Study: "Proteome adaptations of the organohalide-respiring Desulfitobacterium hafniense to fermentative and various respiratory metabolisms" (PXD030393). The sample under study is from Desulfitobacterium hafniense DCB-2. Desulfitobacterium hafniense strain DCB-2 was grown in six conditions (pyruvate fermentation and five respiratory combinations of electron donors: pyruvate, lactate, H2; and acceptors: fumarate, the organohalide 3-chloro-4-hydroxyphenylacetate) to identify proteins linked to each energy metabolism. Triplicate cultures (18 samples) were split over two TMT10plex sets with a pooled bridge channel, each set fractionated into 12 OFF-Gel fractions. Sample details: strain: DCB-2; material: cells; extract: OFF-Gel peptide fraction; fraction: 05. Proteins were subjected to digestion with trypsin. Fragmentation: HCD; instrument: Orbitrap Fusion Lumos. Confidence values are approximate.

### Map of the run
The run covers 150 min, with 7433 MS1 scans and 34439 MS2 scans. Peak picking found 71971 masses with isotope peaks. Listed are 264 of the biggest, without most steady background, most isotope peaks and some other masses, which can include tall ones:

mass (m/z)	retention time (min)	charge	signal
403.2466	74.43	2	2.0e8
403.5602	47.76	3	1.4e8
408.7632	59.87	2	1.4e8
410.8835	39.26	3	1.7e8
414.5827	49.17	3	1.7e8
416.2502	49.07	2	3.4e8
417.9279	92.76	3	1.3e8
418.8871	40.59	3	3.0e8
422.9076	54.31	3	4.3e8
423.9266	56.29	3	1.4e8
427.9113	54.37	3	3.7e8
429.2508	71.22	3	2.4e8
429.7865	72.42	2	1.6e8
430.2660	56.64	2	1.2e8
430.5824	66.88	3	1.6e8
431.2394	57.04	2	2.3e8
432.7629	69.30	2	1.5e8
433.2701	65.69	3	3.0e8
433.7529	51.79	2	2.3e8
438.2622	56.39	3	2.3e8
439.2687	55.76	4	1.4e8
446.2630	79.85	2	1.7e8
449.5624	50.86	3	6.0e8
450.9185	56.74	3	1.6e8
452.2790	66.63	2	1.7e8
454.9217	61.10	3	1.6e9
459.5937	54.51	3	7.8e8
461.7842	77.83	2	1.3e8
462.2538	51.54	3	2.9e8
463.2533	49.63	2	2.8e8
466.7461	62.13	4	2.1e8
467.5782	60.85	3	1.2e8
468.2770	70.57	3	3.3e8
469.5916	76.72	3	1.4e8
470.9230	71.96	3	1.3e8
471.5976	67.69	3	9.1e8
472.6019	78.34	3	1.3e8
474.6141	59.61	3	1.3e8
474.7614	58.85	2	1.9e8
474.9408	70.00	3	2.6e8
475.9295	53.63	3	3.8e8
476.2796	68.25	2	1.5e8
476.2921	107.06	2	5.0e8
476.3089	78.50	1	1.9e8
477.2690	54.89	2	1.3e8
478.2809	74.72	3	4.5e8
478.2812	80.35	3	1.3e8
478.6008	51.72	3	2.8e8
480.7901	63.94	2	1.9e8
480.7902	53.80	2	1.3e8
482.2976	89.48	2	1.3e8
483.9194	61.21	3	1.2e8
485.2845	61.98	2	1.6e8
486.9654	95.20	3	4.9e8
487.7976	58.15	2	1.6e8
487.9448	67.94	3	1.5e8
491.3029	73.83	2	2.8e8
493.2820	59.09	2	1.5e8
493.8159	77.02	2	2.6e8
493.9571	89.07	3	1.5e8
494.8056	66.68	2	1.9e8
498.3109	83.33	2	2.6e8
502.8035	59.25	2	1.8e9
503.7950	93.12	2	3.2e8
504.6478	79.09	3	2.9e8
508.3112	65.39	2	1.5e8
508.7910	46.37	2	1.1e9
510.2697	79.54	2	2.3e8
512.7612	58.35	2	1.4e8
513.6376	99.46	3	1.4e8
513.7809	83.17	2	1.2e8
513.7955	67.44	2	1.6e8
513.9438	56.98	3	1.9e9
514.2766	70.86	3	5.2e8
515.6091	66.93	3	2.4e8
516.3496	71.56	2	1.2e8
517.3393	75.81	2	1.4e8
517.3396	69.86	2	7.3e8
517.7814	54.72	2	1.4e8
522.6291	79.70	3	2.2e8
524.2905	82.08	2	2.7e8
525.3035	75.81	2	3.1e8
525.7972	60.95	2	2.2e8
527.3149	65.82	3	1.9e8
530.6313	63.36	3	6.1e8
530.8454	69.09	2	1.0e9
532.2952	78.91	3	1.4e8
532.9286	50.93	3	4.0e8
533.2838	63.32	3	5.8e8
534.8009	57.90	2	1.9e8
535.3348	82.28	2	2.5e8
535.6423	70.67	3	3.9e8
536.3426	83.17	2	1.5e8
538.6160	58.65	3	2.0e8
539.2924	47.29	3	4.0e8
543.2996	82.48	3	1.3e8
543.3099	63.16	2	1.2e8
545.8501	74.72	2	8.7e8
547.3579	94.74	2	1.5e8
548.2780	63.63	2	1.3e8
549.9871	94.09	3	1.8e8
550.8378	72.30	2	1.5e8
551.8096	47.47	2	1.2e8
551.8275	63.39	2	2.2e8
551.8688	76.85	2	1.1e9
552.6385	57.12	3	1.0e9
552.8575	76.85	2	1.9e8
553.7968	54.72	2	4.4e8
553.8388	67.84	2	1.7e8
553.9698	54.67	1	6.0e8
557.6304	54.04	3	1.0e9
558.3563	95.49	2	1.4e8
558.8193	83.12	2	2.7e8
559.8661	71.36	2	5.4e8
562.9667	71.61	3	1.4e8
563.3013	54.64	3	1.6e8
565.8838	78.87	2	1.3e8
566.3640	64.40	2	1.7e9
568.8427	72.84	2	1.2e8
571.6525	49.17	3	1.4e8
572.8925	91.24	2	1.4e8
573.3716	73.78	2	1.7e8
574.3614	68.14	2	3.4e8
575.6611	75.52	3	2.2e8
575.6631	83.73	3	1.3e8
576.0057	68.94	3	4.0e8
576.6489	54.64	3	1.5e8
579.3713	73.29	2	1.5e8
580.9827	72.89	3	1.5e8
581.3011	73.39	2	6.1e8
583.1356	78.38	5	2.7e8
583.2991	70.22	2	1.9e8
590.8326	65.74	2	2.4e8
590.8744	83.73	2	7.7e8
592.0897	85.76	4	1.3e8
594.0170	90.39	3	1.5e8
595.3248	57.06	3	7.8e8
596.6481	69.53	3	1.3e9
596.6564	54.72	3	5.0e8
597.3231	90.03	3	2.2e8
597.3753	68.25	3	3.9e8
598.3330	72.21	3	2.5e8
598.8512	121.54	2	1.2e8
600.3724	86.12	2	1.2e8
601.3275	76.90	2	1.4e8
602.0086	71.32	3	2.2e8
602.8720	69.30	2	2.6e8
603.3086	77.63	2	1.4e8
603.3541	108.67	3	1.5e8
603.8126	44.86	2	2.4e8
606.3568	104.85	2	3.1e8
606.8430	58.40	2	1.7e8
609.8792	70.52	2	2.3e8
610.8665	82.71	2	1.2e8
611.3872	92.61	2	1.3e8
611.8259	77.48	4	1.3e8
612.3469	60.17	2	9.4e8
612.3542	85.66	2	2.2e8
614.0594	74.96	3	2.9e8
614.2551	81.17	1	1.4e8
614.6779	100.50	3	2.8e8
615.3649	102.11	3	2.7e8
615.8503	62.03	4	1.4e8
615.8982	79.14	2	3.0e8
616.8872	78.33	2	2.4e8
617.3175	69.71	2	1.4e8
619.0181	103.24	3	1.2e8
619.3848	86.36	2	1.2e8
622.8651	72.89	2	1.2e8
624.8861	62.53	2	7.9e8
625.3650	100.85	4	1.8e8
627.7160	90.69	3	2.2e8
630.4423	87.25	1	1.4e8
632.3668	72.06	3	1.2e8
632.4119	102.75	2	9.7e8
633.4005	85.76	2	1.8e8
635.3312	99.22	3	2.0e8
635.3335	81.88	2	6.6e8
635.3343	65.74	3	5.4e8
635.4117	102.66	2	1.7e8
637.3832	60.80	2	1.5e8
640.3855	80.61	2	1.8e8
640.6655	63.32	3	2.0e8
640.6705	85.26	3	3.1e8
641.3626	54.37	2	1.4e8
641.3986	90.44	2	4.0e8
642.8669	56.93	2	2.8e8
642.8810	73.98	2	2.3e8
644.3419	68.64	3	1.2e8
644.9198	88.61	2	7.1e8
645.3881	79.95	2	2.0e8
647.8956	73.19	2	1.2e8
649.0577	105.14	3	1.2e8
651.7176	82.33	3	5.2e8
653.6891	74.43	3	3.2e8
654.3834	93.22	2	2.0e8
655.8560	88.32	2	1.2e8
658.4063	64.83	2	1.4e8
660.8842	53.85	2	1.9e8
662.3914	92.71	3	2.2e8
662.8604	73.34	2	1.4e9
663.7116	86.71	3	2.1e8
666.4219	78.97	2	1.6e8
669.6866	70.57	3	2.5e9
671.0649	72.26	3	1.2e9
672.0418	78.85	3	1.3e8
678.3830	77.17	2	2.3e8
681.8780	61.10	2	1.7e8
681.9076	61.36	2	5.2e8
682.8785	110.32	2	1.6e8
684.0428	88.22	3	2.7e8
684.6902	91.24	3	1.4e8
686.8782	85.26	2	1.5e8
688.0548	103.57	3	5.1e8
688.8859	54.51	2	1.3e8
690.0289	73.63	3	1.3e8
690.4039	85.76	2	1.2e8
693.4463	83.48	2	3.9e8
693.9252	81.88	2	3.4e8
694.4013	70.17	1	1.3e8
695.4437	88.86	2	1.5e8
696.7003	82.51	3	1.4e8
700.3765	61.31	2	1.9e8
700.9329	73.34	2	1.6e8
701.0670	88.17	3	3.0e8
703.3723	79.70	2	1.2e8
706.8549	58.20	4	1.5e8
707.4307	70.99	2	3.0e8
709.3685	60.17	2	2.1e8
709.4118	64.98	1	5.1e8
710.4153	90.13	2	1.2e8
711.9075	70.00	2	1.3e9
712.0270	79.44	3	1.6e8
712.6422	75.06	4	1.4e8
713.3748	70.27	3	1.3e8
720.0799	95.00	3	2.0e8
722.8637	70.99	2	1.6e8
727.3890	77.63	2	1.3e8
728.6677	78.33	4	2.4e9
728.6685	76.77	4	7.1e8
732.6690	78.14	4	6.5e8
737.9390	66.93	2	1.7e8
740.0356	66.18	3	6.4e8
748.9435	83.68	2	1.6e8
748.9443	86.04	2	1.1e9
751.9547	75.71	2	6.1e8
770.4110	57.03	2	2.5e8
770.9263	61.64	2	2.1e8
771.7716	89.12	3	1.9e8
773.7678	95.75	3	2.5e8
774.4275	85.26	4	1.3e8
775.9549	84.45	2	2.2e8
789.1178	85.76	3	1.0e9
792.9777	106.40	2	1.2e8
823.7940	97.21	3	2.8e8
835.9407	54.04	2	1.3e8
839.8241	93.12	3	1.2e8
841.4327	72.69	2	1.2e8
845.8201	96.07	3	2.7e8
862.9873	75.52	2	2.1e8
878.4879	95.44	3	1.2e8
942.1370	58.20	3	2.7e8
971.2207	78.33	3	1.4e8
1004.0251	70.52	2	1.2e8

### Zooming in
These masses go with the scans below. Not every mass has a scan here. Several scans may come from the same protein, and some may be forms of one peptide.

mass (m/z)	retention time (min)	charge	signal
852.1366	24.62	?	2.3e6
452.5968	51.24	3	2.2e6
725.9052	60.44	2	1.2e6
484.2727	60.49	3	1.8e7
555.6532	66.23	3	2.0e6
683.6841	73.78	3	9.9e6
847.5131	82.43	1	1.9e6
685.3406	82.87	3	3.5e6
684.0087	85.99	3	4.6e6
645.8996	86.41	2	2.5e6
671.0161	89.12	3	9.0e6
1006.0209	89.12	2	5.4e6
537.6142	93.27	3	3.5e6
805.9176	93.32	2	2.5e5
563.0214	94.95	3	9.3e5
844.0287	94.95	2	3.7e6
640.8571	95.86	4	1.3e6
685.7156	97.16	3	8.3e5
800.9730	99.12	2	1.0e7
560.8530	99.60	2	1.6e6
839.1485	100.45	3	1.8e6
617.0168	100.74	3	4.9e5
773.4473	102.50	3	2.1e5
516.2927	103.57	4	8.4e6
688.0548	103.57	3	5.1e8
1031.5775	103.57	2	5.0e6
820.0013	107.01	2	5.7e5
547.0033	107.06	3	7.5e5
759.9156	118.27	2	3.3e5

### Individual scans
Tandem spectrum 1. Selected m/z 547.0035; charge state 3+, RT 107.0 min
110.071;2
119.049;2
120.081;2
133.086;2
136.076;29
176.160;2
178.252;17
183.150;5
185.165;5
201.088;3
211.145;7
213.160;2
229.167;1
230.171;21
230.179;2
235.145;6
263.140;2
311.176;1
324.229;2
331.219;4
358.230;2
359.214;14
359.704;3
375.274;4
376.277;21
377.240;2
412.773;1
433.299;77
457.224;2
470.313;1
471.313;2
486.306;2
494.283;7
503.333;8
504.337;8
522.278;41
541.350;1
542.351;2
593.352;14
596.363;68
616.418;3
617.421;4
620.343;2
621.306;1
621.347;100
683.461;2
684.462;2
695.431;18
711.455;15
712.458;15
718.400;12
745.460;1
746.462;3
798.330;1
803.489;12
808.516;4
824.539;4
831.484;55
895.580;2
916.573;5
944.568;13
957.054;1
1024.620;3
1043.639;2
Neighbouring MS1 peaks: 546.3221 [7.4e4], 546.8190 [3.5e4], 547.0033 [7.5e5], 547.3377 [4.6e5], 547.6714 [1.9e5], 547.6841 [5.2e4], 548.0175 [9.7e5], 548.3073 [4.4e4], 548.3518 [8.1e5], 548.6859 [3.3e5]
Plausible peptides:
1. [TMT6plex]-EYVPLLVYGK[TMT6plex] - near certain
Source protein: Phosphopentomutase (deoB, B8FPN5)
Interpreted peaks:
376.28	y1
433.30	y2
596.36	y3
695.43	y4
808.52	y5
359.21	b1
522.28	b2
621.35	b3
718.40	b4
831.48	b5
944.57	b6
1043.64	b7
331.22	a1
494.28	a2
593.35	a3
803.49	a5
916.57	a6
183.15	int PL-CO
185.17	int LV-CO
211.15	int PL
213.16	int LV
235.15	int YV-CO
263.14	int YV
324.23	int PLL
136.08	Y immonium
230.17	cleaved tag

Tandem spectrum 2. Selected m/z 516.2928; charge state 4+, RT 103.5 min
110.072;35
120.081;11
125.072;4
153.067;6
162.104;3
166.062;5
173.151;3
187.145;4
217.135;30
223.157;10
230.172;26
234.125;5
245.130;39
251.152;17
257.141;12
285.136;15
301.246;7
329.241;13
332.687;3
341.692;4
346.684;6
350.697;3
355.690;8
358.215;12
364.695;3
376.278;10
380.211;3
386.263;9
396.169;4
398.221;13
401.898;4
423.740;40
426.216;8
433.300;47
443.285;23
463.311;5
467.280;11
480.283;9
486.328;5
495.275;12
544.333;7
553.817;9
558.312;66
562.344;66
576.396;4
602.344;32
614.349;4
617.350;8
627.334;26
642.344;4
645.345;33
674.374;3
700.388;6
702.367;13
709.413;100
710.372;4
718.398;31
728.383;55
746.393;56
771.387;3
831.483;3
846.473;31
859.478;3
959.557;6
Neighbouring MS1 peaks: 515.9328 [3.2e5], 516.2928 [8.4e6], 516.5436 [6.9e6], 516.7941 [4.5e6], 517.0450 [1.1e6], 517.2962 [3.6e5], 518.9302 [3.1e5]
Plausible peptides:
1. [TMT6plex]-VGGDSTLPFLHFEGK[TMT6plex] - near certain
Source protein: CO dehydrogenase/acetyl-CoA synthase delta subunit, TIM barrel (Dhaf_2793, B8FX98)
Interpreted peaks:
376.28	y1
433.30	y2
562.34	y3
709.41	y4
846.47	y5
423.74	y5^2
959.56	y6
480.28	y6^2
553.82	y7^2
602.34	y8^2
401.90	y8^3
329.24	b1
386.26	b2
443.29	b3
558.31	b4
645.35	b5
746.39	b6
859.48	b7
544.33	y3-H2O
627.33	b5-H2O
728.38	b6-H2O
301.25	a1
617.35	a5
718.40	a6
831.48	a7
217.14	int PF-CO
223.16	int LH-CO
245.13	int PF
251.15	int LH
257.14	int HF-CO
285.14	int HF
358.22	int LPF
398.22	int FLH
495.28	int PFLH
642.34	int PFLHF
771.39	int PFLHFE
110.07	H immonium
120.08	F immonium
230.17	cleaved tag

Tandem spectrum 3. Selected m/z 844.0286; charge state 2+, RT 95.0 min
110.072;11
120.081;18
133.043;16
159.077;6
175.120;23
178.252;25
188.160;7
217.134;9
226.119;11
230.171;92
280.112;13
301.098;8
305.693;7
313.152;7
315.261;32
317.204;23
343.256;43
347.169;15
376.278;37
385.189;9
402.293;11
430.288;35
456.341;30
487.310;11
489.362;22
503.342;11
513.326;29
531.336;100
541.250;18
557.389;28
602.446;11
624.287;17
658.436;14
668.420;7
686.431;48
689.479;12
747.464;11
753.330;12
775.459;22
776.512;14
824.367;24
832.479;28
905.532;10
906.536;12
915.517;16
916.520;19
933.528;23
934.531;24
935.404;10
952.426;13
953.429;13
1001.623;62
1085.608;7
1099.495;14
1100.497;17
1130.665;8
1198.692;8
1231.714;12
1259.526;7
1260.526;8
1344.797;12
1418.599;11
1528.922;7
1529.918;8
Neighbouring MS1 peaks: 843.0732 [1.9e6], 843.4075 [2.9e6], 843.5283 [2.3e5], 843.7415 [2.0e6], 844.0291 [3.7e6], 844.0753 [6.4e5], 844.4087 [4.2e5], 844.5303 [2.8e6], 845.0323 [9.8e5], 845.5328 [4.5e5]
Plausible peptides:
1. [TMT6plex]-ILTEPQSSLIK[TMT6plex] - near certain
Source protein: ATP-dependent protease ATPase subunit HslU (hslU, B8FRG8)
Interpreted peaks:
376.28	y1
489.36	y2
602.45	y3
689.48	y4
776.51	y5
1001.62	y7
1130.67	y8
1231.71	y9
1344.80	y10
343.26	b1
456.34	b2
557.39	b3
686.43	b4
1085.61	b8
1198.69	b9
668.42	b4-H2O
315.26	a1
658.44	a4
313.15	int PQS
230.17	cleaved tag
Looks chimeric with: [TMT6plex]-SLTPFGTLGTC[Carbamidomethyl]FQAEM[Oxidation]GHGDR (3+), giving y1 175.12, y3 347.17, b2 430.29, b3 531.34, y5 541.25, b5 775.46, b6 832.48, b7 933.53

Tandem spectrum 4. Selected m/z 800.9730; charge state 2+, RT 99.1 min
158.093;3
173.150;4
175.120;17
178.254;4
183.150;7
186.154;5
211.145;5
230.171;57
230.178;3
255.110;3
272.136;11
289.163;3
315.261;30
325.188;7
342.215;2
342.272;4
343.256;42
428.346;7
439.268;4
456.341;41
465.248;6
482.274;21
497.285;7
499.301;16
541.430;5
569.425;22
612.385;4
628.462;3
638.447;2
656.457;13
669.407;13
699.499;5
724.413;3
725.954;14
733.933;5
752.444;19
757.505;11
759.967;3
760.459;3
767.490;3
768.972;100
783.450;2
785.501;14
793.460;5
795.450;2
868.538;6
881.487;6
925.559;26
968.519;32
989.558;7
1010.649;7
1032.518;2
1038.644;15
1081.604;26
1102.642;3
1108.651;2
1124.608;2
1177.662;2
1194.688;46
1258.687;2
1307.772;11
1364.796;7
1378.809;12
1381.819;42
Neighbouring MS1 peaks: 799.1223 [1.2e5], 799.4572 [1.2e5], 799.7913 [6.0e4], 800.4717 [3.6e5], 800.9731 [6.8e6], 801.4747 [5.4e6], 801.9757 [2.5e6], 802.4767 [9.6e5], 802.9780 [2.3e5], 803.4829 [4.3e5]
Plausible peptides:
1. [TMT6plex]-ILISEM[Oxidation]GLPLNR - near certain
Source protein: CO dehydrogenase/acetyl-CoA synthase delta subunit, TIM barrel (Dhaf_2793, B8FX98)
Interpreted peaks:
175.12	y1
289.16	y2
499.30	y4
612.39	y5
669.41	y6
1032.52	y9
1258.69	y11
343.26	b1
456.34	b2
569.43	b3
656.46	b4
785.50	b5
989.56	b7
1102.64	b8
158.09	y1-NH3
272.14	y2-NH3
482.27	y4-NH3
752.44	y7-CH4SO
881.49	y8-CH4SO
968.52	y9-CH4SO
1081.60	y10-CH4SO
1194.69	y11-CH4SO
638.45	b4-H2O
767.49	b5-H2O
868.54	b6-CH4SO
925.56	b7-CH4SO
1038.64	b8-CH4SO
315.26	a1
428.35	a2
541.43	a3
628.46	a4
757.51	a5
768.97	p-CH4SO^2
325.19	int PLN
230.17	cleaved tag

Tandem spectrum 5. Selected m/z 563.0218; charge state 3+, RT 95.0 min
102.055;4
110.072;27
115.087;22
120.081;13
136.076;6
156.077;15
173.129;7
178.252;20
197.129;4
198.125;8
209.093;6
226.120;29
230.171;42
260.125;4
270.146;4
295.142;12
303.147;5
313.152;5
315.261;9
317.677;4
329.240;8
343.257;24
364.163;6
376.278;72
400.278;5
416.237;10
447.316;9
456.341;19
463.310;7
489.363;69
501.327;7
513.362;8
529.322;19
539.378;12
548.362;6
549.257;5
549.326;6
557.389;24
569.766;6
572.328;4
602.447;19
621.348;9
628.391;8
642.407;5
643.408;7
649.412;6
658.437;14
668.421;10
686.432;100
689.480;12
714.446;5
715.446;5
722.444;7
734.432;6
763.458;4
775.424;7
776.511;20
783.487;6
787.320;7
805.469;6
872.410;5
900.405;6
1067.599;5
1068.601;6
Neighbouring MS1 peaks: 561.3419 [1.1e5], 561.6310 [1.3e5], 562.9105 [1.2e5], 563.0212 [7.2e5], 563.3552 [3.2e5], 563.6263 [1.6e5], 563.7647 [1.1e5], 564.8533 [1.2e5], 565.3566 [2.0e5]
The same neutral mass as scan 3, in a different charge state and at about the same time. Recurring here: scan 3's b2, b3, b4, y1, y2, y3, y4 and y5.
Plausible peptides:
1. [TMT6plex]-ILTEPQSSLIK[TMT6plex] - near certain
Source protein: ATP-dependent protease ATPase subunit HslU (hslU, B8FRG8)
Interpreted peaks:
376.28	y1
489.36	y2
602.45	y3
689.48	y4
776.51	y5
343.26	b1
456.34	b2
557.39	b3
686.43	b4
783.49	b5
539.38	b3-H2O
668.42	b4-H2O
1067.60	b8-H2O
315.26	a1
658.44	a4
198.13	int PQ-CO
226.12	int PQ
295.14	int PQS-H2O
313.15	int PQS
102.06	E immonium
230.17	cleaved tag
1068.60	b8-H2O 13C

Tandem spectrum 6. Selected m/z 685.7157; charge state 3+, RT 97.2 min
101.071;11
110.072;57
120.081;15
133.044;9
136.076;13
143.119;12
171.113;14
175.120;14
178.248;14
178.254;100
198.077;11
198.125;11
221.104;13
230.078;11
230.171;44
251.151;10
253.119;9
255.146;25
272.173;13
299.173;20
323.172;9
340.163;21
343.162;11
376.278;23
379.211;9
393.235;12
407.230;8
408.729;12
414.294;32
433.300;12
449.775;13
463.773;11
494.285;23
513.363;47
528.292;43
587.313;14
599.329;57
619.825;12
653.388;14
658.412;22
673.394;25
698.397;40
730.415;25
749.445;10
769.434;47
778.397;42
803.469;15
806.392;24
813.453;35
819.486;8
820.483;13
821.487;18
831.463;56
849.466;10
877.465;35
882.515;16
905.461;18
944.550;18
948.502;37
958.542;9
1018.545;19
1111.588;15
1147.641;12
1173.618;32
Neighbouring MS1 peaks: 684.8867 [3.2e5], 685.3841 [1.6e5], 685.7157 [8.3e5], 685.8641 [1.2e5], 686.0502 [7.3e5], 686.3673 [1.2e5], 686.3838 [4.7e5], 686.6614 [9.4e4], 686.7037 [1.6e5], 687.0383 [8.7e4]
Plausible peptides:
1. [TMT6plex]-LAVC[Carbamidomethyl]GTINDLAVAGAQPR - near certain
Source protein: Hydrogenase expression/formation protein HypE (Dhaf_3633, B8FQW3)
Interpreted peaks:
175.12	y1
272.17	y2
528.29	y5
599.33	y6
698.40	y7
769.43	y8
882.52	y9
1111.59	y11
414.29	b2
513.36	b3
673.39	b4
730.42	b5
831.46	b6
944.55	b7
1173.62	b9
255.15	y2-NH3
813.45	b6-H2O
803.47	a6
299.17	int AVAG
343.16	int IND
101.07	Q immonium
133.04	C(cam) immonium
230.17	cleaved tag

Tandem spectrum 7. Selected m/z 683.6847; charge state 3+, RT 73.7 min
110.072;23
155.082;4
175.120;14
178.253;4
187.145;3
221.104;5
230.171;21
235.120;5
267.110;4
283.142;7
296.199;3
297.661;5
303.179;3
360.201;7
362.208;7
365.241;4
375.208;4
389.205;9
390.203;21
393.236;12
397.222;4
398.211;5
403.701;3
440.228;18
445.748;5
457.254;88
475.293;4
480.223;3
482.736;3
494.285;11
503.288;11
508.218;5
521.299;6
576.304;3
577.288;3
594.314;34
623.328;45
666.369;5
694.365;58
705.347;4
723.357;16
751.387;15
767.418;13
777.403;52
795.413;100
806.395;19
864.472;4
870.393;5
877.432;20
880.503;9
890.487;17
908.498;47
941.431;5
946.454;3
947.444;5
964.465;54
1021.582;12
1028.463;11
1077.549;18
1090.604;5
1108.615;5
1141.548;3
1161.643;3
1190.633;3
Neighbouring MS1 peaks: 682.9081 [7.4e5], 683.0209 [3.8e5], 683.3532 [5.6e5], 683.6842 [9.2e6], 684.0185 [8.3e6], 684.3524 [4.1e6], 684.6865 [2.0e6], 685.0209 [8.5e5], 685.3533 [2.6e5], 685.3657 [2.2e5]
Plausible peptides:
1. [TMT6plex]-YTEATLLSAM[Oxidation]EHPGQR - near certain
Source protein: DNA topoisomerase 3 (topB, B8FZ29)
Interpreted peaks:
175.12	y1
303.18	y2
360.20	y3
457.25	y4
594.31	y5
297.66	y5^2
723.36	y6
870.39	y7
941.43	y8
1028.46	y9
1141.55	y10
393.24	b1
494.29	b2
623.33	b3
694.37	b4
795.41	b5
908.50	b6
1021.58	b7
1108.62	b8
440.23	y4-NH3
577.29	y5-NH3
705.35	y6-H2O
806.40	y7-CH4SO
877.43	y8-CH4SO
964.47	y9-CH4SO
1077.55	y10-CH4SO
1190.63	y11-CH4SO
777.40	b5-H2O
890.49	b6-H2O
1090.60	b8-H2O
1161.64	b9-H2O
365.24	a1
666.37	a4
767.42	a5
880.50	a6
155.08	int PG
235.12	int HP
267.11	int EH
283.14	int PGQ
110.07	H immonium
230.17	cleaved tag

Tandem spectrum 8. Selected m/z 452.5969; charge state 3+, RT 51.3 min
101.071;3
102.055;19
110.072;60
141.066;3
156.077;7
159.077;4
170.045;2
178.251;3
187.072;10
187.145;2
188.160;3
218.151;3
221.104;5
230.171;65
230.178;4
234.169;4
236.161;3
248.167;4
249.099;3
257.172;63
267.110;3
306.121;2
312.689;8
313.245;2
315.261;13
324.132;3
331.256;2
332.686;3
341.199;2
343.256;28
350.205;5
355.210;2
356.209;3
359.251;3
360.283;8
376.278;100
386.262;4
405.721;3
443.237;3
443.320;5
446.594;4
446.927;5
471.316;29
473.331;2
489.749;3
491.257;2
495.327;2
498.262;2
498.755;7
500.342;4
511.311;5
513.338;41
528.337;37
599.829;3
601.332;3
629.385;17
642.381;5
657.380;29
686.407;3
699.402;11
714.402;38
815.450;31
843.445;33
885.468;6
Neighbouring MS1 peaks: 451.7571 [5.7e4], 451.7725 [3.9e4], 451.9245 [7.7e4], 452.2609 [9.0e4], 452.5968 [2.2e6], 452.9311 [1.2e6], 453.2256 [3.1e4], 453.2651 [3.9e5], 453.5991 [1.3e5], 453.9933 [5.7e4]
Plausible peptides:
1. [TMT6plex]-LQGEGEHK[TMT6plex] - near certain
Source protein: DNA topoisomerase 3 (topB, B8FZ29)
Interpreted peaks:
376.28	y1
513.34	y2
257.17	y2^2
642.38	y3
699.40	y4
350.21	y4^2
885.47	y6
443.24	y6^2
343.26	b1
471.32	b2
528.34	b3
657.38	b4
714.40	b5
843.45	b6
359.25	y1-NH3
495.33	y2-H2O
312.69	y3-H2O^2
341.20	y4-H2O^2
405.72	y5-H2O^2
498.26	y7-H2O^2
498.76	y7-NH3^2
511.31	b3-NH3
315.26	a1
443.32	a2
500.34	a3
629.39	a4
686.41	a5
815.45	a6
446.59	p-H2O^3
159.08	int GE-CO
187.07	int GE
249.10	int EH-H2O
267.11	int EH
306.12	int GEH-H2O
324.13	int GEH
101.07	Q immonium
102.06	E immonium
110.07	H immonium
230.17	cleaved tag
446.93	p-H2O^3 13C

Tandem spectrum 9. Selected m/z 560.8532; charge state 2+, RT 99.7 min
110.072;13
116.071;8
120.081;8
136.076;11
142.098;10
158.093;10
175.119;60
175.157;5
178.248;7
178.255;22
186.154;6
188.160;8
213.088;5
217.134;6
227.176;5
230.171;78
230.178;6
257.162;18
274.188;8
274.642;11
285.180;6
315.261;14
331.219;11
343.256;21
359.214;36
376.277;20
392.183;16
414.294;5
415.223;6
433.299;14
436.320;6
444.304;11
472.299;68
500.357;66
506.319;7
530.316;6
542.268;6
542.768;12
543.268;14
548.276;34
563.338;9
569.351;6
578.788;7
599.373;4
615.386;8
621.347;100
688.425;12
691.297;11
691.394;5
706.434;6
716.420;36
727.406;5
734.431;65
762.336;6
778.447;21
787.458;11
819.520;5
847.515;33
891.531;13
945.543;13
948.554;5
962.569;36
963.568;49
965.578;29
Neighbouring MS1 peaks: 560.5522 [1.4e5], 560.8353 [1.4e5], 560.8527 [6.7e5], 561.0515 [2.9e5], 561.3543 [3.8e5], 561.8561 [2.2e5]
Plausible peptides:
1. [TMT6plex]-IYDLIVR - near certain
Source protein: DNA topoisomerase 3 (topB, B8FZ29)
Interpreted peaks:
175.12	y1
274.19	y2
500.36	y4
615.39	y5
778.45	y6
343.26	b1
506.32	b2
621.35	b3
734.43	b4
847.52	b5
158.09	y1-NH3
257.16	y2-NH3
716.42	b4-H2O
315.26	a1
706.43	a4
819.52	a5
227.18	int LI
392.18	int YDL
136.08	Y immonium
230.17	cleaved tag

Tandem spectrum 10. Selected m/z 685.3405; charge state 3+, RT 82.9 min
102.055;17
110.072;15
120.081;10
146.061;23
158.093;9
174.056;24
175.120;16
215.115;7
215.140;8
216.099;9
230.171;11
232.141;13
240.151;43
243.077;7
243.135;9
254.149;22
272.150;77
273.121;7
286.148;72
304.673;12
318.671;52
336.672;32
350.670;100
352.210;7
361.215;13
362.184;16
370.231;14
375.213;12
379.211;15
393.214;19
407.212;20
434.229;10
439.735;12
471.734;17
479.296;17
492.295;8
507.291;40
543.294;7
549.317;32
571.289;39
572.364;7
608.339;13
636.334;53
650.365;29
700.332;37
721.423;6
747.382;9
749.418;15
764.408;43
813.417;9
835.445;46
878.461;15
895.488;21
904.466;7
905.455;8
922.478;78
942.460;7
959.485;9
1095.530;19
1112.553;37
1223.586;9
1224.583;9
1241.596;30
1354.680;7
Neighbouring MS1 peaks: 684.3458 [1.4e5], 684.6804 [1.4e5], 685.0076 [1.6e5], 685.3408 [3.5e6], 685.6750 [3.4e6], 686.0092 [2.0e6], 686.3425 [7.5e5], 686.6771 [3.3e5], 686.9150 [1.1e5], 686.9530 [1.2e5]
Plausible peptides:
1. [TMT6plex]-M[Oxidation]GHEIEW[Trp->Kynurenin]SANTGLFGR - very likely
2. [TMT6plex]-MGH[Oxidation]EIEW[Trp->Kynurenin]SANTGLFGR - long shot
Source protein: Gamma-glutamyltransferase (Dhaf_3867, B8FS95)
Interpreted peaks (first sequence):
175.12	y1
232.14	y2
379.21	y3
492.30	y4
549.32	y5
650.37	y6
764.41	y7
835.45	y8
922.48	y9
1112.55	y10
1241.60	y11
1354.68	y12
434.23	b2
571.29	b3
286.15	b3^2
700.33	b4
350.67	b4^2
813.42	b5
407.21	b5^2
942.46	b6
471.73	b6^2
158.09	y1-NH3
215.12	y2-NH3
362.18	y3-NH3
747.38	y7-NH3
904.47	y9-H2O
905.46	y9-NH3
1095.53	y10-NH3
1223.59	y11-H2O
370.23	b2-CH4SO
507.29	b3-CH4SO
636.33	b4-CH4SO
749.42	b5-CH4SO
878.46	b6-CH4SO
543.29	a3
215.14	int EI-CO
216.10	int NT
243.14	int EI
273.12	int SAN
102.06	E immonium
110.07	H immonium
120.08	F immonium
230.17	cleaved tag
1224.58	y11-H2O 13C

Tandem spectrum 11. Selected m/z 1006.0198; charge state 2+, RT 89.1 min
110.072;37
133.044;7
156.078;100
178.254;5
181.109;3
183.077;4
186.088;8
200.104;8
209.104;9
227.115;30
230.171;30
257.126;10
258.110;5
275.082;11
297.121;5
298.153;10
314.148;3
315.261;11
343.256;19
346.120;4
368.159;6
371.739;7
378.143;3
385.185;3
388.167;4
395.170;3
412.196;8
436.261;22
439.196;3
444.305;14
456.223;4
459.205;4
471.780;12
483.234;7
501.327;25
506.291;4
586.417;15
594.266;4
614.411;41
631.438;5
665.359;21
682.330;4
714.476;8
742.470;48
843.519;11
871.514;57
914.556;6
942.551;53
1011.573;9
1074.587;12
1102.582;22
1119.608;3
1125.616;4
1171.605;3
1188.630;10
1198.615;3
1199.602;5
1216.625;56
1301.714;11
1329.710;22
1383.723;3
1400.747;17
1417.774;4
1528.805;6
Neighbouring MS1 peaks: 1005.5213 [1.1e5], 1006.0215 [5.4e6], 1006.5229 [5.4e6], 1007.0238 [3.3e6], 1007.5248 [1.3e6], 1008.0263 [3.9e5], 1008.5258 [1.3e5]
Plausible peptides:
1. [TMT6plex]-LTGLQEAC[Carbamidomethyl]NLAQANAAH - near certain
Source protein: Phage shock protein A, PspA (Dhaf_3075, B8G037)
Interpreted peaks:
156.08	y1
227.12	y2
298.15	y3
412.20	y4
483.23	y5
682.33	y7
343.26	b1
444.31	b2
501.33	b3
614.41	b4
742.47	b5
871.51	b6
942.55	b7
1102.58	b8
1216.63	b9
1329.71	b10
1400.75	b11
1528.81	b12
209.10	y2-H2O
395.17	y4-NH3
594.27	y6-NH3
1198.62	b9-H2O
1199.60	b9-NH3
1383.72	b11-NH3
315.26	a1
586.42	a4
714.48	a5
843.52	a6
914.56	a7
1074.59	a8
1188.63	a9
1301.71	a10
186.09	int AN
200.10	int AQ
257.13	int ANA
258.11	int QE
275.08	int C[Carbamidomethyl]N
314.15	int QAN
346.12	int AC[Carbamidomethyl]N
385.19	int AQAN
388.17	int C[Carbamidomethyl]NL
459.21	int AC[Carbamidomethyl]NL
110.07	H immonium
133.04	C(cam) immonium
230.17	cleaved tag

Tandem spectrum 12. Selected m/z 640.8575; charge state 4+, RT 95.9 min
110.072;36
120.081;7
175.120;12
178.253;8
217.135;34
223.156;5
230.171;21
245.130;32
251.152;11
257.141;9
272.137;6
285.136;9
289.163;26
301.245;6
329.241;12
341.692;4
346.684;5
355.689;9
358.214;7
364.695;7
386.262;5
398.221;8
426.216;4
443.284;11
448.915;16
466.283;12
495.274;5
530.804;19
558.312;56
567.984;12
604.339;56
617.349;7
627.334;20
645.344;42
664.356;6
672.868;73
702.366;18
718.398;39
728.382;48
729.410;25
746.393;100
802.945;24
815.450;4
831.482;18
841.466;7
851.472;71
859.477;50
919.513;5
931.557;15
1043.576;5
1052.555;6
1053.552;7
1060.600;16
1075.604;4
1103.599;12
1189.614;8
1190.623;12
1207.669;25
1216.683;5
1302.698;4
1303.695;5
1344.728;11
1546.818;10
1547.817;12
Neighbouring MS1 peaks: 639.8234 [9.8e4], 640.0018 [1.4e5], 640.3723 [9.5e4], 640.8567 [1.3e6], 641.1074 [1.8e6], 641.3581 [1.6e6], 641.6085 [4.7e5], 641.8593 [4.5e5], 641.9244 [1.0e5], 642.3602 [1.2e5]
Relative to scan 2, the neutral mass is about 498.26 Da heavier. The peaks in common include scan 2's b1, b2, b3, b4, b5, b6 and b7. Shifted by that mass, divided by the ion's charge: scan 2's y2 to 931.56 (y6 here), y3 to 1060.60 (y7 here), y4 to 1207.67 (y8 here), y5 to 1344.73 (y9 here), y5^2 to 672.87 (y9^2 here).
Plausible peptides:
1. [TMT6plex]-VGGDSTLPFLHFEGK[TMT6plex]VENR - near certain
Source protein: CO dehydrogenase/acetyl-CoA synthase delta subunit, TIM barrel (Dhaf_2793, B8FX98)
Interpreted peaks:
175.12	y1
289.16	y2
931.56	y6
466.28	y6^2
1060.60	y7
530.80	y7^2
1207.67	y8
604.34	y8^2
1344.73	y9
672.87	y9^2
448.92	y9^3
729.41	y10^2
802.95	y11^2
851.47	y12^2
567.98	y12^3
329.24	b1
386.26	b2
443.28	b3
558.31	b4
645.34	b5
746.39	b6
859.48	b7
1103.60	b9
1216.68	b10
272.14	y2-NH3
1043.58	y7-NH3
664.36	y9-NH3^2
627.33	b5-H2O
728.38	b6-H2O
841.47	b7-H2O
301.25	a1
617.35	a5
718.40	a6
831.48	a7
1075.60	a9
217.14	int PF-CO
223.16	int LH-CO
245.13	int PF
251.15	int LH
257.14	int HF-CO
285.14	int HF
358.21	int LPF
398.22	int FLH
495.27	int PFLH
110.07	H immonium
120.08	F immonium
230.17	cleaved tag

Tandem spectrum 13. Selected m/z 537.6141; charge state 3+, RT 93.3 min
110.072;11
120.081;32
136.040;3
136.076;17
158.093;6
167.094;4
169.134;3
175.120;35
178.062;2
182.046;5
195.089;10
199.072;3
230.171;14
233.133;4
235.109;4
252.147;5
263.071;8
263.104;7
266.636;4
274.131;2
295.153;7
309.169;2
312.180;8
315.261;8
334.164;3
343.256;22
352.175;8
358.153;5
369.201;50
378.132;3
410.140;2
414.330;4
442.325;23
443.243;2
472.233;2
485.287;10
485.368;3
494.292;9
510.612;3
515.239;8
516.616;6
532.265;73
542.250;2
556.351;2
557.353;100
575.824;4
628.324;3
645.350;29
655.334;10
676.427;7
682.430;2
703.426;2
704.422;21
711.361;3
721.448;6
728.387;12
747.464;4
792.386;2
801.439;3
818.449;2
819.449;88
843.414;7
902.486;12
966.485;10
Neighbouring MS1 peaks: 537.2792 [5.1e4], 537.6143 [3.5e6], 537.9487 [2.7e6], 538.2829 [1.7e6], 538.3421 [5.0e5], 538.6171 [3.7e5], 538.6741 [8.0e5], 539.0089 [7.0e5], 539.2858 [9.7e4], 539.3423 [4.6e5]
Plausible peptides:
1. [TMT6plex]-LVDFDM[Oxidation]LYGHR - near certain
Source protein: Phosphopentomutase (deoB, B8FPN5)
Interpreted peaks:
175.12	y1
312.18	y2
369.20	y3
532.27	y4
266.64	y4^2
645.35	y5
792.39	y6
343.26	b1
442.33	b2
557.35	b3
704.42	b4
819.45	b5
966.49	b6
158.09	y1-NH3
295.15	y2-NH3
352.18	y3-NH3
515.24	y4-NH3
628.32	y5-NH3
728.39	y6-CH4SO
843.41	y7-CH4SO
801.44	b5-H2O
902.49	b6-CH4SO
315.26	a1
414.33	a2
676.43	a4
167.09	int GH-CO
195.09	int GH
235.11	int DF-CO
263.07	int DM[Oxidation]
263.10	int DF
358.15	int YGH
378.13	int DFD
410.14	int FDM[Oxidation]
110.07	H immonium
120.08	F immonium
136.08	Y immonium
230.17	cleaved tag

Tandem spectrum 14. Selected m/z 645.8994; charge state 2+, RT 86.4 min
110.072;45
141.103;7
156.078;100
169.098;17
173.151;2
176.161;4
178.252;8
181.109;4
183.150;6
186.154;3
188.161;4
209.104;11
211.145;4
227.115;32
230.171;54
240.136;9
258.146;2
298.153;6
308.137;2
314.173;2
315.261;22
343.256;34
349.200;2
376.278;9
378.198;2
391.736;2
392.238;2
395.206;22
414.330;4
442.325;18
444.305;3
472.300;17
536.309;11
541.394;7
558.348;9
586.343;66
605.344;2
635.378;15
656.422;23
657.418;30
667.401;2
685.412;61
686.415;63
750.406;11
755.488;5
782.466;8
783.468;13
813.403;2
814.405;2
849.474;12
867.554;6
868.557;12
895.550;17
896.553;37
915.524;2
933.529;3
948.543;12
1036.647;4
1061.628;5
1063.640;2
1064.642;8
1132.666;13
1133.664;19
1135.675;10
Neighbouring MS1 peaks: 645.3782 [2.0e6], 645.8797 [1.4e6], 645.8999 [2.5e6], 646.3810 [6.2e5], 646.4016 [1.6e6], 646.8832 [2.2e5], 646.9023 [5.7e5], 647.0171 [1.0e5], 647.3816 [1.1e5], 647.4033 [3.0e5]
Plausible peptides:
1. [TMT6plex]-LVVDVC[Carbamidomethyl]K[TMT6plex] - near certain
Source protein: Polyamine aminopropyltransferase (speE, B8FZG7)
Interpreted peaks:
376.28	y1
536.31	y2
635.38	y3
750.41	y4
849.47	y5
948.54	y6
343.26	b1
442.33	b2
541.39	b3
656.42	b4
755.49	b5
915.52	b6
315.26	a1
414.33	a2
230.17	cleaved tag

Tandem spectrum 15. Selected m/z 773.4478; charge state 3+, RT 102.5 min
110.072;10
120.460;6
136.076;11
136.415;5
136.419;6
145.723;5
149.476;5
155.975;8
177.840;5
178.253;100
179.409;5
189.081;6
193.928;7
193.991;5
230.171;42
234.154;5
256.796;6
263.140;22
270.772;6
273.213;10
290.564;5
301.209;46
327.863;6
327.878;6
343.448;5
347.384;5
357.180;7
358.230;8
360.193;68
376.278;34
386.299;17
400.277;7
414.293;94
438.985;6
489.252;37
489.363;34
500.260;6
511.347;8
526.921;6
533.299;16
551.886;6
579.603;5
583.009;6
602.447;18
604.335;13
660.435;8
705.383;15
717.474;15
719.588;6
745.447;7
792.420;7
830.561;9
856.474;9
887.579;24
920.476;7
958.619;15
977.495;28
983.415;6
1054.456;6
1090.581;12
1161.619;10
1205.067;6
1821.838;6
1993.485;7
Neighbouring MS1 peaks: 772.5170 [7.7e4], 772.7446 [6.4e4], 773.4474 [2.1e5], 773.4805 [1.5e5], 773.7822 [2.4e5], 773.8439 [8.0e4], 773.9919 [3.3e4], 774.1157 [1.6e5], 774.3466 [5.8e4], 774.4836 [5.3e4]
Plausible peptides:
1. [TMT6plex]-GM[Oxidation]VATSQGLAAQAGLDILK[TMT6plex] - near certain
Source protein: Gamma-glutamyltransferase (Dhaf_3867, B8FS95)
Interpreted peaks:
376.28	y1
489.36	y2
602.45	y3
717.47	y4
830.56	y5
887.58	y6
958.62	y7
533.30	b3
604.34	b4
705.38	b5
792.42	b6
920.48	b7
977.50	b8
1090.58	b9
1161.62	b10
856.47	b7-CH4SO
357.18	int AGLD
230.17	cleaved tag

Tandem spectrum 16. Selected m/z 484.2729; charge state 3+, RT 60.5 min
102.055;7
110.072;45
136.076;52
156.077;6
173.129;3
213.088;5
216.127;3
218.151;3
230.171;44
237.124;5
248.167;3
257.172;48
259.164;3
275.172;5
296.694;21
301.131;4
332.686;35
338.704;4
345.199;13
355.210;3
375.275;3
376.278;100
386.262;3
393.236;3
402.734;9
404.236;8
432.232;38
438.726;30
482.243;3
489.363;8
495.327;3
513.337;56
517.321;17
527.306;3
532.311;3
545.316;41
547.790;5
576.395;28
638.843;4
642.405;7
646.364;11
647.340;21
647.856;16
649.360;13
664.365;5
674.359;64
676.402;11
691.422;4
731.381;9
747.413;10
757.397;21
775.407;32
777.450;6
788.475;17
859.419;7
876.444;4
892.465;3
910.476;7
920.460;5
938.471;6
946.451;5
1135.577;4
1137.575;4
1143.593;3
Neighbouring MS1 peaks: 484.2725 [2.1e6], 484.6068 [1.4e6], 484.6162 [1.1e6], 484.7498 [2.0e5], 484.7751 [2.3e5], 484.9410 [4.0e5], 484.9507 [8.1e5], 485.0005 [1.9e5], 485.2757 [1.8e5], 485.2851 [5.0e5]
Plausible peptides:
1. [TMT6plex]-DSIETYHK[TMT6plex] - near certain
Source protein: Gamma-glutamyltransferase (Dhaf_3867, B8FS95)
Interpreted peaks:
376.28	y1
513.34	y2
257.17	y2^2
676.40	y3
338.70	y3^2
777.45	y4
345.20	b1
432.23	b2
545.32	b3
674.36	b4
775.41	b5
938.47	b6
495.33	y2-H2O
527.31	b3-H2O
757.40	b5-H2O
920.46	b6-H2O
404.24	a2
517.32	a3
646.36	a4
747.41	a5
910.48	a6
301.13	int YH
102.06	E immonium
110.07	H immonium
136.08	Y immonium
230.17	cleaved tag

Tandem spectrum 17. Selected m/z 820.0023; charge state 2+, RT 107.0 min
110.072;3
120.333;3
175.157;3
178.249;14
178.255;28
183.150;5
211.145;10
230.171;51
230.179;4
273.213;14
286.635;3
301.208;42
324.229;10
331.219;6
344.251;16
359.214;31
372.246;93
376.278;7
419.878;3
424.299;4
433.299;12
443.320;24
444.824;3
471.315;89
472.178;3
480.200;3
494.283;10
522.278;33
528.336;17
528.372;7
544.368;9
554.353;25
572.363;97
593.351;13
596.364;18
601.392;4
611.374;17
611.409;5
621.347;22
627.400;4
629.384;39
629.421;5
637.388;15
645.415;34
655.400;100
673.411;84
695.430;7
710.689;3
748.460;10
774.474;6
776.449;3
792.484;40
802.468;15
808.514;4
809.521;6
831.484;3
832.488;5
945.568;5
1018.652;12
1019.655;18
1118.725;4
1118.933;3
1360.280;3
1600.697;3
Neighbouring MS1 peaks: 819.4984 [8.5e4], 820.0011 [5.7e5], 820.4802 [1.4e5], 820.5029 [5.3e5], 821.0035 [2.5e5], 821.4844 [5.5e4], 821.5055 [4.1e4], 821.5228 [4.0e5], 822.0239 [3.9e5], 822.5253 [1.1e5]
The same neutral mass as scan 1, in a different charge state and at about the same time. Shared peaks include scan 1's b2, b3, b5, y1, y2, y3, y4 and y5.
Plausible peptides:
1. [TMT6plex]-EYVPLLVYGK[TMT6plex] - very likely
Source protein: Phosphopentomutase (deoB, B8FPN5)
Interpreted peaks:
376.28	y1
433.30	y2
596.36	y3
695.43	y4
808.51	y5
1018.65	y7
359.21	b1
522.28	b2
621.35	b3
831.48	b5
331.22	a1
494.28	a2
593.35	a3
230.17	cleaved tag

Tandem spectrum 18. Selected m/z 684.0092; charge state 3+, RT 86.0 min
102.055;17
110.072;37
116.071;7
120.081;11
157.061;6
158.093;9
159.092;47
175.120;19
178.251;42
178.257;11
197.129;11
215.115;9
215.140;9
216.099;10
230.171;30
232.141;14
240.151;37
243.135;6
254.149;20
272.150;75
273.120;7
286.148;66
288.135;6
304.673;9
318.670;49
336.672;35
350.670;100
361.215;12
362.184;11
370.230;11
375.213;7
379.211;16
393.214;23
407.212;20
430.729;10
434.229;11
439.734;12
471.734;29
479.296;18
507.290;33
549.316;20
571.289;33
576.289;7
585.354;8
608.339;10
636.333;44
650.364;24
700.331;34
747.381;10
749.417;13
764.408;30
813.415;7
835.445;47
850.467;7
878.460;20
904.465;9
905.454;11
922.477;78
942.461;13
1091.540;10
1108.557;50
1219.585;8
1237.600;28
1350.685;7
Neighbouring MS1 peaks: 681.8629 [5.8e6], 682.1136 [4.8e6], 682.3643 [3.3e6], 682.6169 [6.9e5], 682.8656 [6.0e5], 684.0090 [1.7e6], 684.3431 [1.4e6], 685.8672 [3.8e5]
Against scan 10, the neutral mass is about 3.99 Da lighter. Recurring here: that scan's y1, y2, y3, y5, y6, y7, y8 and y9. Moved by the same mass: that scan's y10 to 1108.56, y11 to 1237.60, y12 to 1350.69.
Plausible peptides:
1. [TMT6plex]-M[Oxidation]GHEIEWSANTGLFGR - near certain
Source protein: Gamma-glutamyltransferase (Dhaf_3867, B8FS95)
Interpreted peaks:
175.12	y1
232.14	y2
379.21	y3
549.32	y5
650.36	y6
764.41	y7
835.45	y8
922.48	y9
1108.56	y10
1237.60	y11
1350.69	y12
434.23	b2
571.29	b3
286.15	b3^2
700.33	b4
350.67	b4^2
813.42	b5
407.21	b5^2
942.46	b6
471.73	b6^2
158.09	y1-NH3
215.12	y2-NH3
362.18	y3-NH3
747.38	y7-NH3
904.47	y9-H2O
905.45	y9-NH3
1091.54	y10-NH3
1219.59	y11-H2O
370.23	b2-CH4SO
507.29	b3-CH4SO
636.33	b4-CH4SO
749.42	b5-CH4SO
878.46	b6-CH4SO
215.14	int EI-CO
216.10	int NT
243.14	int EI
273.12	int SAN
102.06	E immonium
110.07	H immonium
120.08	F immonium
159.09	W immonium
230.17	cleaved tag

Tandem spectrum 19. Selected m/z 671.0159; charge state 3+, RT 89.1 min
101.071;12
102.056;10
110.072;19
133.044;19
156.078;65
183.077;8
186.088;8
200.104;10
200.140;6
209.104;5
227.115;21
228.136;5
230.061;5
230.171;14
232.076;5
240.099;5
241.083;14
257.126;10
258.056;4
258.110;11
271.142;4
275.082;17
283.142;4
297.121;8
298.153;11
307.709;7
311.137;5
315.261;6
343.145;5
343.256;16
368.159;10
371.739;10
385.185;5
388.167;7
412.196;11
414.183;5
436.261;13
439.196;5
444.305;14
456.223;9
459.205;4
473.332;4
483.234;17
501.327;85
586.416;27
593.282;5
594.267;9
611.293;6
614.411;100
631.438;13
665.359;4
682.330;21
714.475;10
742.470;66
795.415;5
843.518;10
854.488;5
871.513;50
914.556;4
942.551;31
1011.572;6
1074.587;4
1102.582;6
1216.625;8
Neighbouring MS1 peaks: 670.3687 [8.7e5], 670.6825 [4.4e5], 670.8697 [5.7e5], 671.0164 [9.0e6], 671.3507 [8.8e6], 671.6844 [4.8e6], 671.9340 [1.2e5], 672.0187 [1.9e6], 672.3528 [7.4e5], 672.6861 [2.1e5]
The same neutral mass as scan 11, in a different charge state and at about the same time. Shared peaks include that scan's b8, b9, y1, y2, y3, y4, y5 and y7.
Plausible peptides:
1. [TMT6plex]-LTGLQEAC[Carbamidomethyl]NLAQANAAH - near certain
Source protein: Phage shock protein A, PspA (Dhaf_3075, B8G037)
Interpreted peaks:
156.08	y1
227.12	y2
298.15	y3
412.20	y4
483.23	y5
611.29	y6
682.33	y7
795.42	y8
343.26	b1
444.31	b2
501.33	b3
614.41	b4
742.47	b5
871.51	b6
942.55	b7
1102.58	b8
1216.63	b9
209.10	y2-H2O
594.27	y6-NH3
854.49	b6-NH3
315.26	a1
473.33	a3
586.42	a4
714.48	a5
843.52	a6
914.56	a7
1074.59	a8
186.09	int AN
200.10	int AQ
200.14	int NL-CO
228.14	int NL
232.08	int AC[Carbamidomethyl]
240.10	int QE-H2O
257.13	int ANA
258.11	int QE
271.14	int AQA
275.08	int C[Carbamidomethyl]N
385.19	int AQAN
388.17	int C[Carbamidomethyl]NL
459.21	int AC[Carbamidomethyl]NL
101.07	Q immonium
102.06	E immonium
110.07	H immonium
133.04	C(cam) immonium
230.17	cleaved tag

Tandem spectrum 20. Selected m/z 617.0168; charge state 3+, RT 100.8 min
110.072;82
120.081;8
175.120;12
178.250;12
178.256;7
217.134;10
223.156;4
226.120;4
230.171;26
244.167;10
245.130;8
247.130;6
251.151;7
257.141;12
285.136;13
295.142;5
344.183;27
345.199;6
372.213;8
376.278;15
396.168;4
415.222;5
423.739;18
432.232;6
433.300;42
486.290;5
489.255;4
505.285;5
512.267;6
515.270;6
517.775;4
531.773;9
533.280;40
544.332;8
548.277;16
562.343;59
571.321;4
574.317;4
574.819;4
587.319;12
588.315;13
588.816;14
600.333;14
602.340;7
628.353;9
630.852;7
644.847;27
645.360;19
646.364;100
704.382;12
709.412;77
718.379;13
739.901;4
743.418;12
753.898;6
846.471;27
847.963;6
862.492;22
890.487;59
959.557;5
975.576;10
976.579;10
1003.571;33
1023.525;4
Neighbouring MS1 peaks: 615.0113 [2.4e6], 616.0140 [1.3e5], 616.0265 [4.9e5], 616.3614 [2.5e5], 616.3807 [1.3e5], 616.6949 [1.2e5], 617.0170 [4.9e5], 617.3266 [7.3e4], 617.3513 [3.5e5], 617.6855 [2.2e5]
Relative to scan 2, the neutral mass is about 213.11 Da lighter. Recurring here: scan 2's y1, y2, y3, y4, y5, y5^2, y6 and y8^2. Moved by the same mass: that scan's b4 to 345.20 (b1 here), b5 to 432.23 (b2 here), b6 to 533.28 (b3 here), b7 to 646.36 (b4 here).
Plausible peptides:
1. [TMT6plex]-DSTLPFLHFEGK[TMT6plex] - near certain
Source protein: CO dehydrogenase/acetyl-CoA synthase delta subunit, TIM barrel (Dhaf_2793, B8FX98)
Interpreted peaks:
376.28	y1
433.30	y2
562.34	y3
709.41	y4
846.47	y5
423.74	y5^2
959.56	y6
602.34	y8^2
345.20	b1
432.23	b2
533.28	b3
646.36	b4
743.42	b5
890.49	b6
1003.57	b7
544.33	y3-H2O
415.22	y5-NH3^2
515.27	b3-H2O
628.35	b4-H2O
505.29	a3
862.49	a6
975.58	a7
217.13	int PF-CO
223.16	int LH-CO
245.13	int PF
251.15	int LH
257.14	int HF-CO
285.14	int HF
110.07	H immonium
120.08	F immonium
230.17	cleaved tag
976.58	a7 13C

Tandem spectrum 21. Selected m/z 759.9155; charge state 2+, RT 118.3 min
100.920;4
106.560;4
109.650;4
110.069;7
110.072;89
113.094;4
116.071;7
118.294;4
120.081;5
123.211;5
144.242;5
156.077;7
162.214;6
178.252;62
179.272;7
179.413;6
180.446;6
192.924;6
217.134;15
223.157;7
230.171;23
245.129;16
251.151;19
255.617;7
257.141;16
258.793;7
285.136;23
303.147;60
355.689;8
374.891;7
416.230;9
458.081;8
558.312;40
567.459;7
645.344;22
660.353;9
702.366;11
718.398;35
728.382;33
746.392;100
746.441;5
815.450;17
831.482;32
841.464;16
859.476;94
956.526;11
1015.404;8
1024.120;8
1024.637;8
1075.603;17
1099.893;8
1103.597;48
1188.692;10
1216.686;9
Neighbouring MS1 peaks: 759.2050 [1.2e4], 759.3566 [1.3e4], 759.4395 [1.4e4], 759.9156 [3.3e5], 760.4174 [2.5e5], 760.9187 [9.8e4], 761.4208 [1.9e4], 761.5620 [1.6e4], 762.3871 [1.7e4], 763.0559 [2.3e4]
Compared with scan 2, this peptide measures about 543.33 Da lighter. Shared peaks include scan 2's b4, b5, b6 and b7. Moved by the same mass: scan 2's y5 to 303.15 (y2 here), y6 to 416.23 (y3 here).
Plausible peptides:
1. [TMT6plex]-VGGDSTLPFLHF - near certain
Source protein: CO dehydrogenase/acetyl-CoA synthase delta subunit, TIM barrel (Dhaf_2793, B8FX98)
Interpreted peaks:
303.15	y2
416.23	y3
660.35	y5
558.31	b4
645.34	b5
746.39	b6
859.48	b7
956.53	b8
1103.60	b9
1216.69	b10
285.14	y2-H2O
728.38	b6-H2O
841.46	b7-H2O
718.40	a6
831.48	a7
1075.60	a9
1188.69	a10
217.13	int PF-CO
223.16	int LH-CO
245.13	int PF
251.15	int LH
110.07	H immonium
120.08	F immonium
230.17	cleaved tag

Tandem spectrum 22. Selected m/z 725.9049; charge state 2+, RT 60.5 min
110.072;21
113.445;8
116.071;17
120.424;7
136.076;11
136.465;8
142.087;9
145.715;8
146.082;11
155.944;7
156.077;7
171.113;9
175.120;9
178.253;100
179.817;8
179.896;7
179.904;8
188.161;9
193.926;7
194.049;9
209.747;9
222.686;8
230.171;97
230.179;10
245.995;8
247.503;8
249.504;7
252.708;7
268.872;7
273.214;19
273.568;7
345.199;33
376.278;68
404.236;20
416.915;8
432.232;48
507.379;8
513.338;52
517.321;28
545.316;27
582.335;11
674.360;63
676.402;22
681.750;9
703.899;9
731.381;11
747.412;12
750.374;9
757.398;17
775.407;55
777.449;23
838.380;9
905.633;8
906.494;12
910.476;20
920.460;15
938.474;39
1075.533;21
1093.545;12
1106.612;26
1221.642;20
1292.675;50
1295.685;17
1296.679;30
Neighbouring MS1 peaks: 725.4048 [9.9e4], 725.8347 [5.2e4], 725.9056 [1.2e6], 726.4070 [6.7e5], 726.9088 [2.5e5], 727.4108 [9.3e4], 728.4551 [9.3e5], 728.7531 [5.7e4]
The same neutral mass as scan 16, in a different charge state and at about the same time. Shared peaks include scan 16's b3, b4, b5, b6, y1, y2, y3 and y4.
Plausible peptides:
1. [TMT6plex]-DSIETYHK[TMT6plex] - near certain
Source protein: Gamma-glutamyltransferase (Dhaf_3867, B8FS95)
Interpreted peaks:
376.28	y1
513.34	y2
676.40	y3
777.45	y4
906.49	y5
1106.61	y7
345.20	b1
432.23	b2
545.32	b3
674.36	b4
775.41	b5
938.47	b6
1075.53	b7
757.40	b5-H2O
920.46	b6-H2O
404.24	a2
517.32	a3
747.41	a5
910.48	a6
110.07	H immonium
136.08	Y immonium
230.17	cleaved tag

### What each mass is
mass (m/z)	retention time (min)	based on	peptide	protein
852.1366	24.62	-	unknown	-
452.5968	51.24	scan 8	[TMT6plex]-LQGEGEHK[TMT6plex]	topB
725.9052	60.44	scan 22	[TMT6plex]-DSIETYHK[TMT6plex]	Gamma-glutamyltransferase (B8FS95)
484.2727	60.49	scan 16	[TMT6plex]-DSIETYHK[TMT6plex]	Gamma-glutamyltransferase (B8FS95)
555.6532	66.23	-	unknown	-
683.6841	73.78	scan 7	[TMT6plex]-YTEATLLSAM[Oxidation]EHPGQR	topB
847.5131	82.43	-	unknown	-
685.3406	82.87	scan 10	[TMT6plex]-M[Oxidation]GHEIEW[Trp->Kynurenin]SANTGLFGR (site uncertain)	Gamma-glutamyltransferase (B8FS95)
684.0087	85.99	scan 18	[TMT6plex]-M[Oxidation]GHEIEWSANTGLFGR	Gamma-glutamyltransferase (B8FS95)
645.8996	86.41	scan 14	[TMT6plex]-LVVDVC[Carbamidomethyl]K[TMT6plex]	speE
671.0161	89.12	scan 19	[TMT6plex]-LTGLQEAC[Carbamidomethyl]NLAQANAAH	Phage shock protein A, PspA (B8G037)
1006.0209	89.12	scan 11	[TMT6plex]-LTGLQEAC[Carbamidomethyl]NLAQANAAH	Phage shock protein A, PspA (B8G037)
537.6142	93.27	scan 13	[TMT6plex]-LVDFDM[Oxidation]LYGHR	deoB
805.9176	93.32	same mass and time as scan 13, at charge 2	[TMT6plex]-LVDFDM[Oxidation]LYGHR	deoB
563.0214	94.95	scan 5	[TMT6plex]-ILTEPQSSLIK[TMT6plex]	hslU
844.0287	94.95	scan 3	[TMT6plex]-ILTEPQSSLIK[TMT6plex]	hslU
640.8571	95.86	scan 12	[TMT6plex]-VGGDSTLPFLHFEGK[TMT6plex]VENR	CO dehydrogenase/acetyl-CoA synthase delta subunit, TIM barrel (B8FX98)
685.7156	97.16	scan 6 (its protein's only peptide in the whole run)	[TMT6plex]-LAVC[Carbamidomethyl]GTINDLAVAGAQPR	Hydrogenase expression/formation protein HypE (B8FQW3) (rests on one peptide)
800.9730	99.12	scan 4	[TMT6plex]-ILISEM[Oxidation]GLPLNR	CO dehydrogenase/acetyl-CoA synthase delta subunit, TIM barrel (B8FX98)
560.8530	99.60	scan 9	[TMT6plex]-IYDLIVR	topB
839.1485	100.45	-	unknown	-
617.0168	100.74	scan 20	[TMT6plex]-DSTLPFLHFEGK[TMT6plex]	CO dehydrogenase/acetyl-CoA synthase delta subunit, TIM barrel (B8FX98)
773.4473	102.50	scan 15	[TMT6plex]-GM[Oxidation]VATSQGLAAQAGLDILK[TMT6plex]	Gamma-glutamyltransferase (B8FS95)
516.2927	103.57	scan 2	[TMT6plex]-VGGDSTLPFLHFEGK[TMT6plex]	CO dehydrogenase/acetyl-CoA synthase delta subunit, TIM barrel (B8FX98)
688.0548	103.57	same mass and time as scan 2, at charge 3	[TMT6plex]-VGGDSTLPFLHFEGK[TMT6plex]	CO dehydrogenase/acetyl-CoA synthase delta subunit, TIM barrel (B8FX98)
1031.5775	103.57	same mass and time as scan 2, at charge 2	[TMT6plex]-VGGDSTLPFLHFEGK[TMT6plex]	CO dehydrogenase/acetyl-CoA synthase delta subunit, TIM barrel (B8FX98)
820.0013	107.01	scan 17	[TMT6plex]-EYVPLLVYGK[TMT6plex]	deoB
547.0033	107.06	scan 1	[TMT6plex]-EYVPLLVYGK[TMT6plex]	deoB
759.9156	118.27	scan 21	[TMT6plex]-VGGDSTLPFLHF	CO dehydrogenase/acetyl-CoA synthase delta subunit, TIM barrel (B8FX98)

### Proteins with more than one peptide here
- Scans 1, 13 and 17: 2 peptides of Phosphopentomutase (deoB, B8FPN5). These scans cover residues 278-288 and 338-347 of its 388 residues.
- Scans 2, 4, 12, 20 and 21: 5 peptides of CO dehydrogenase/acetyl-CoA synthase delta subunit, TIM barrel (Dhaf_2793, B8FX98). These scans cover residues 35-53 and 199-210 of its 322 residues.
- Scans 7, 8 and 9: 3 peptides of DNA topoisomerase 3 (topB, B8FZ29). These scans cover residues 387-393, 481-496 and 661-668 of its 729 residues.
- Scans 10, 15, 16, 18 and 22: 3 peptides of Gamma-glutamyltransferase (Dhaf_3867, B8FS95). These scans cover residues 22-40, 289-296 and 493-508 of its 535 residues.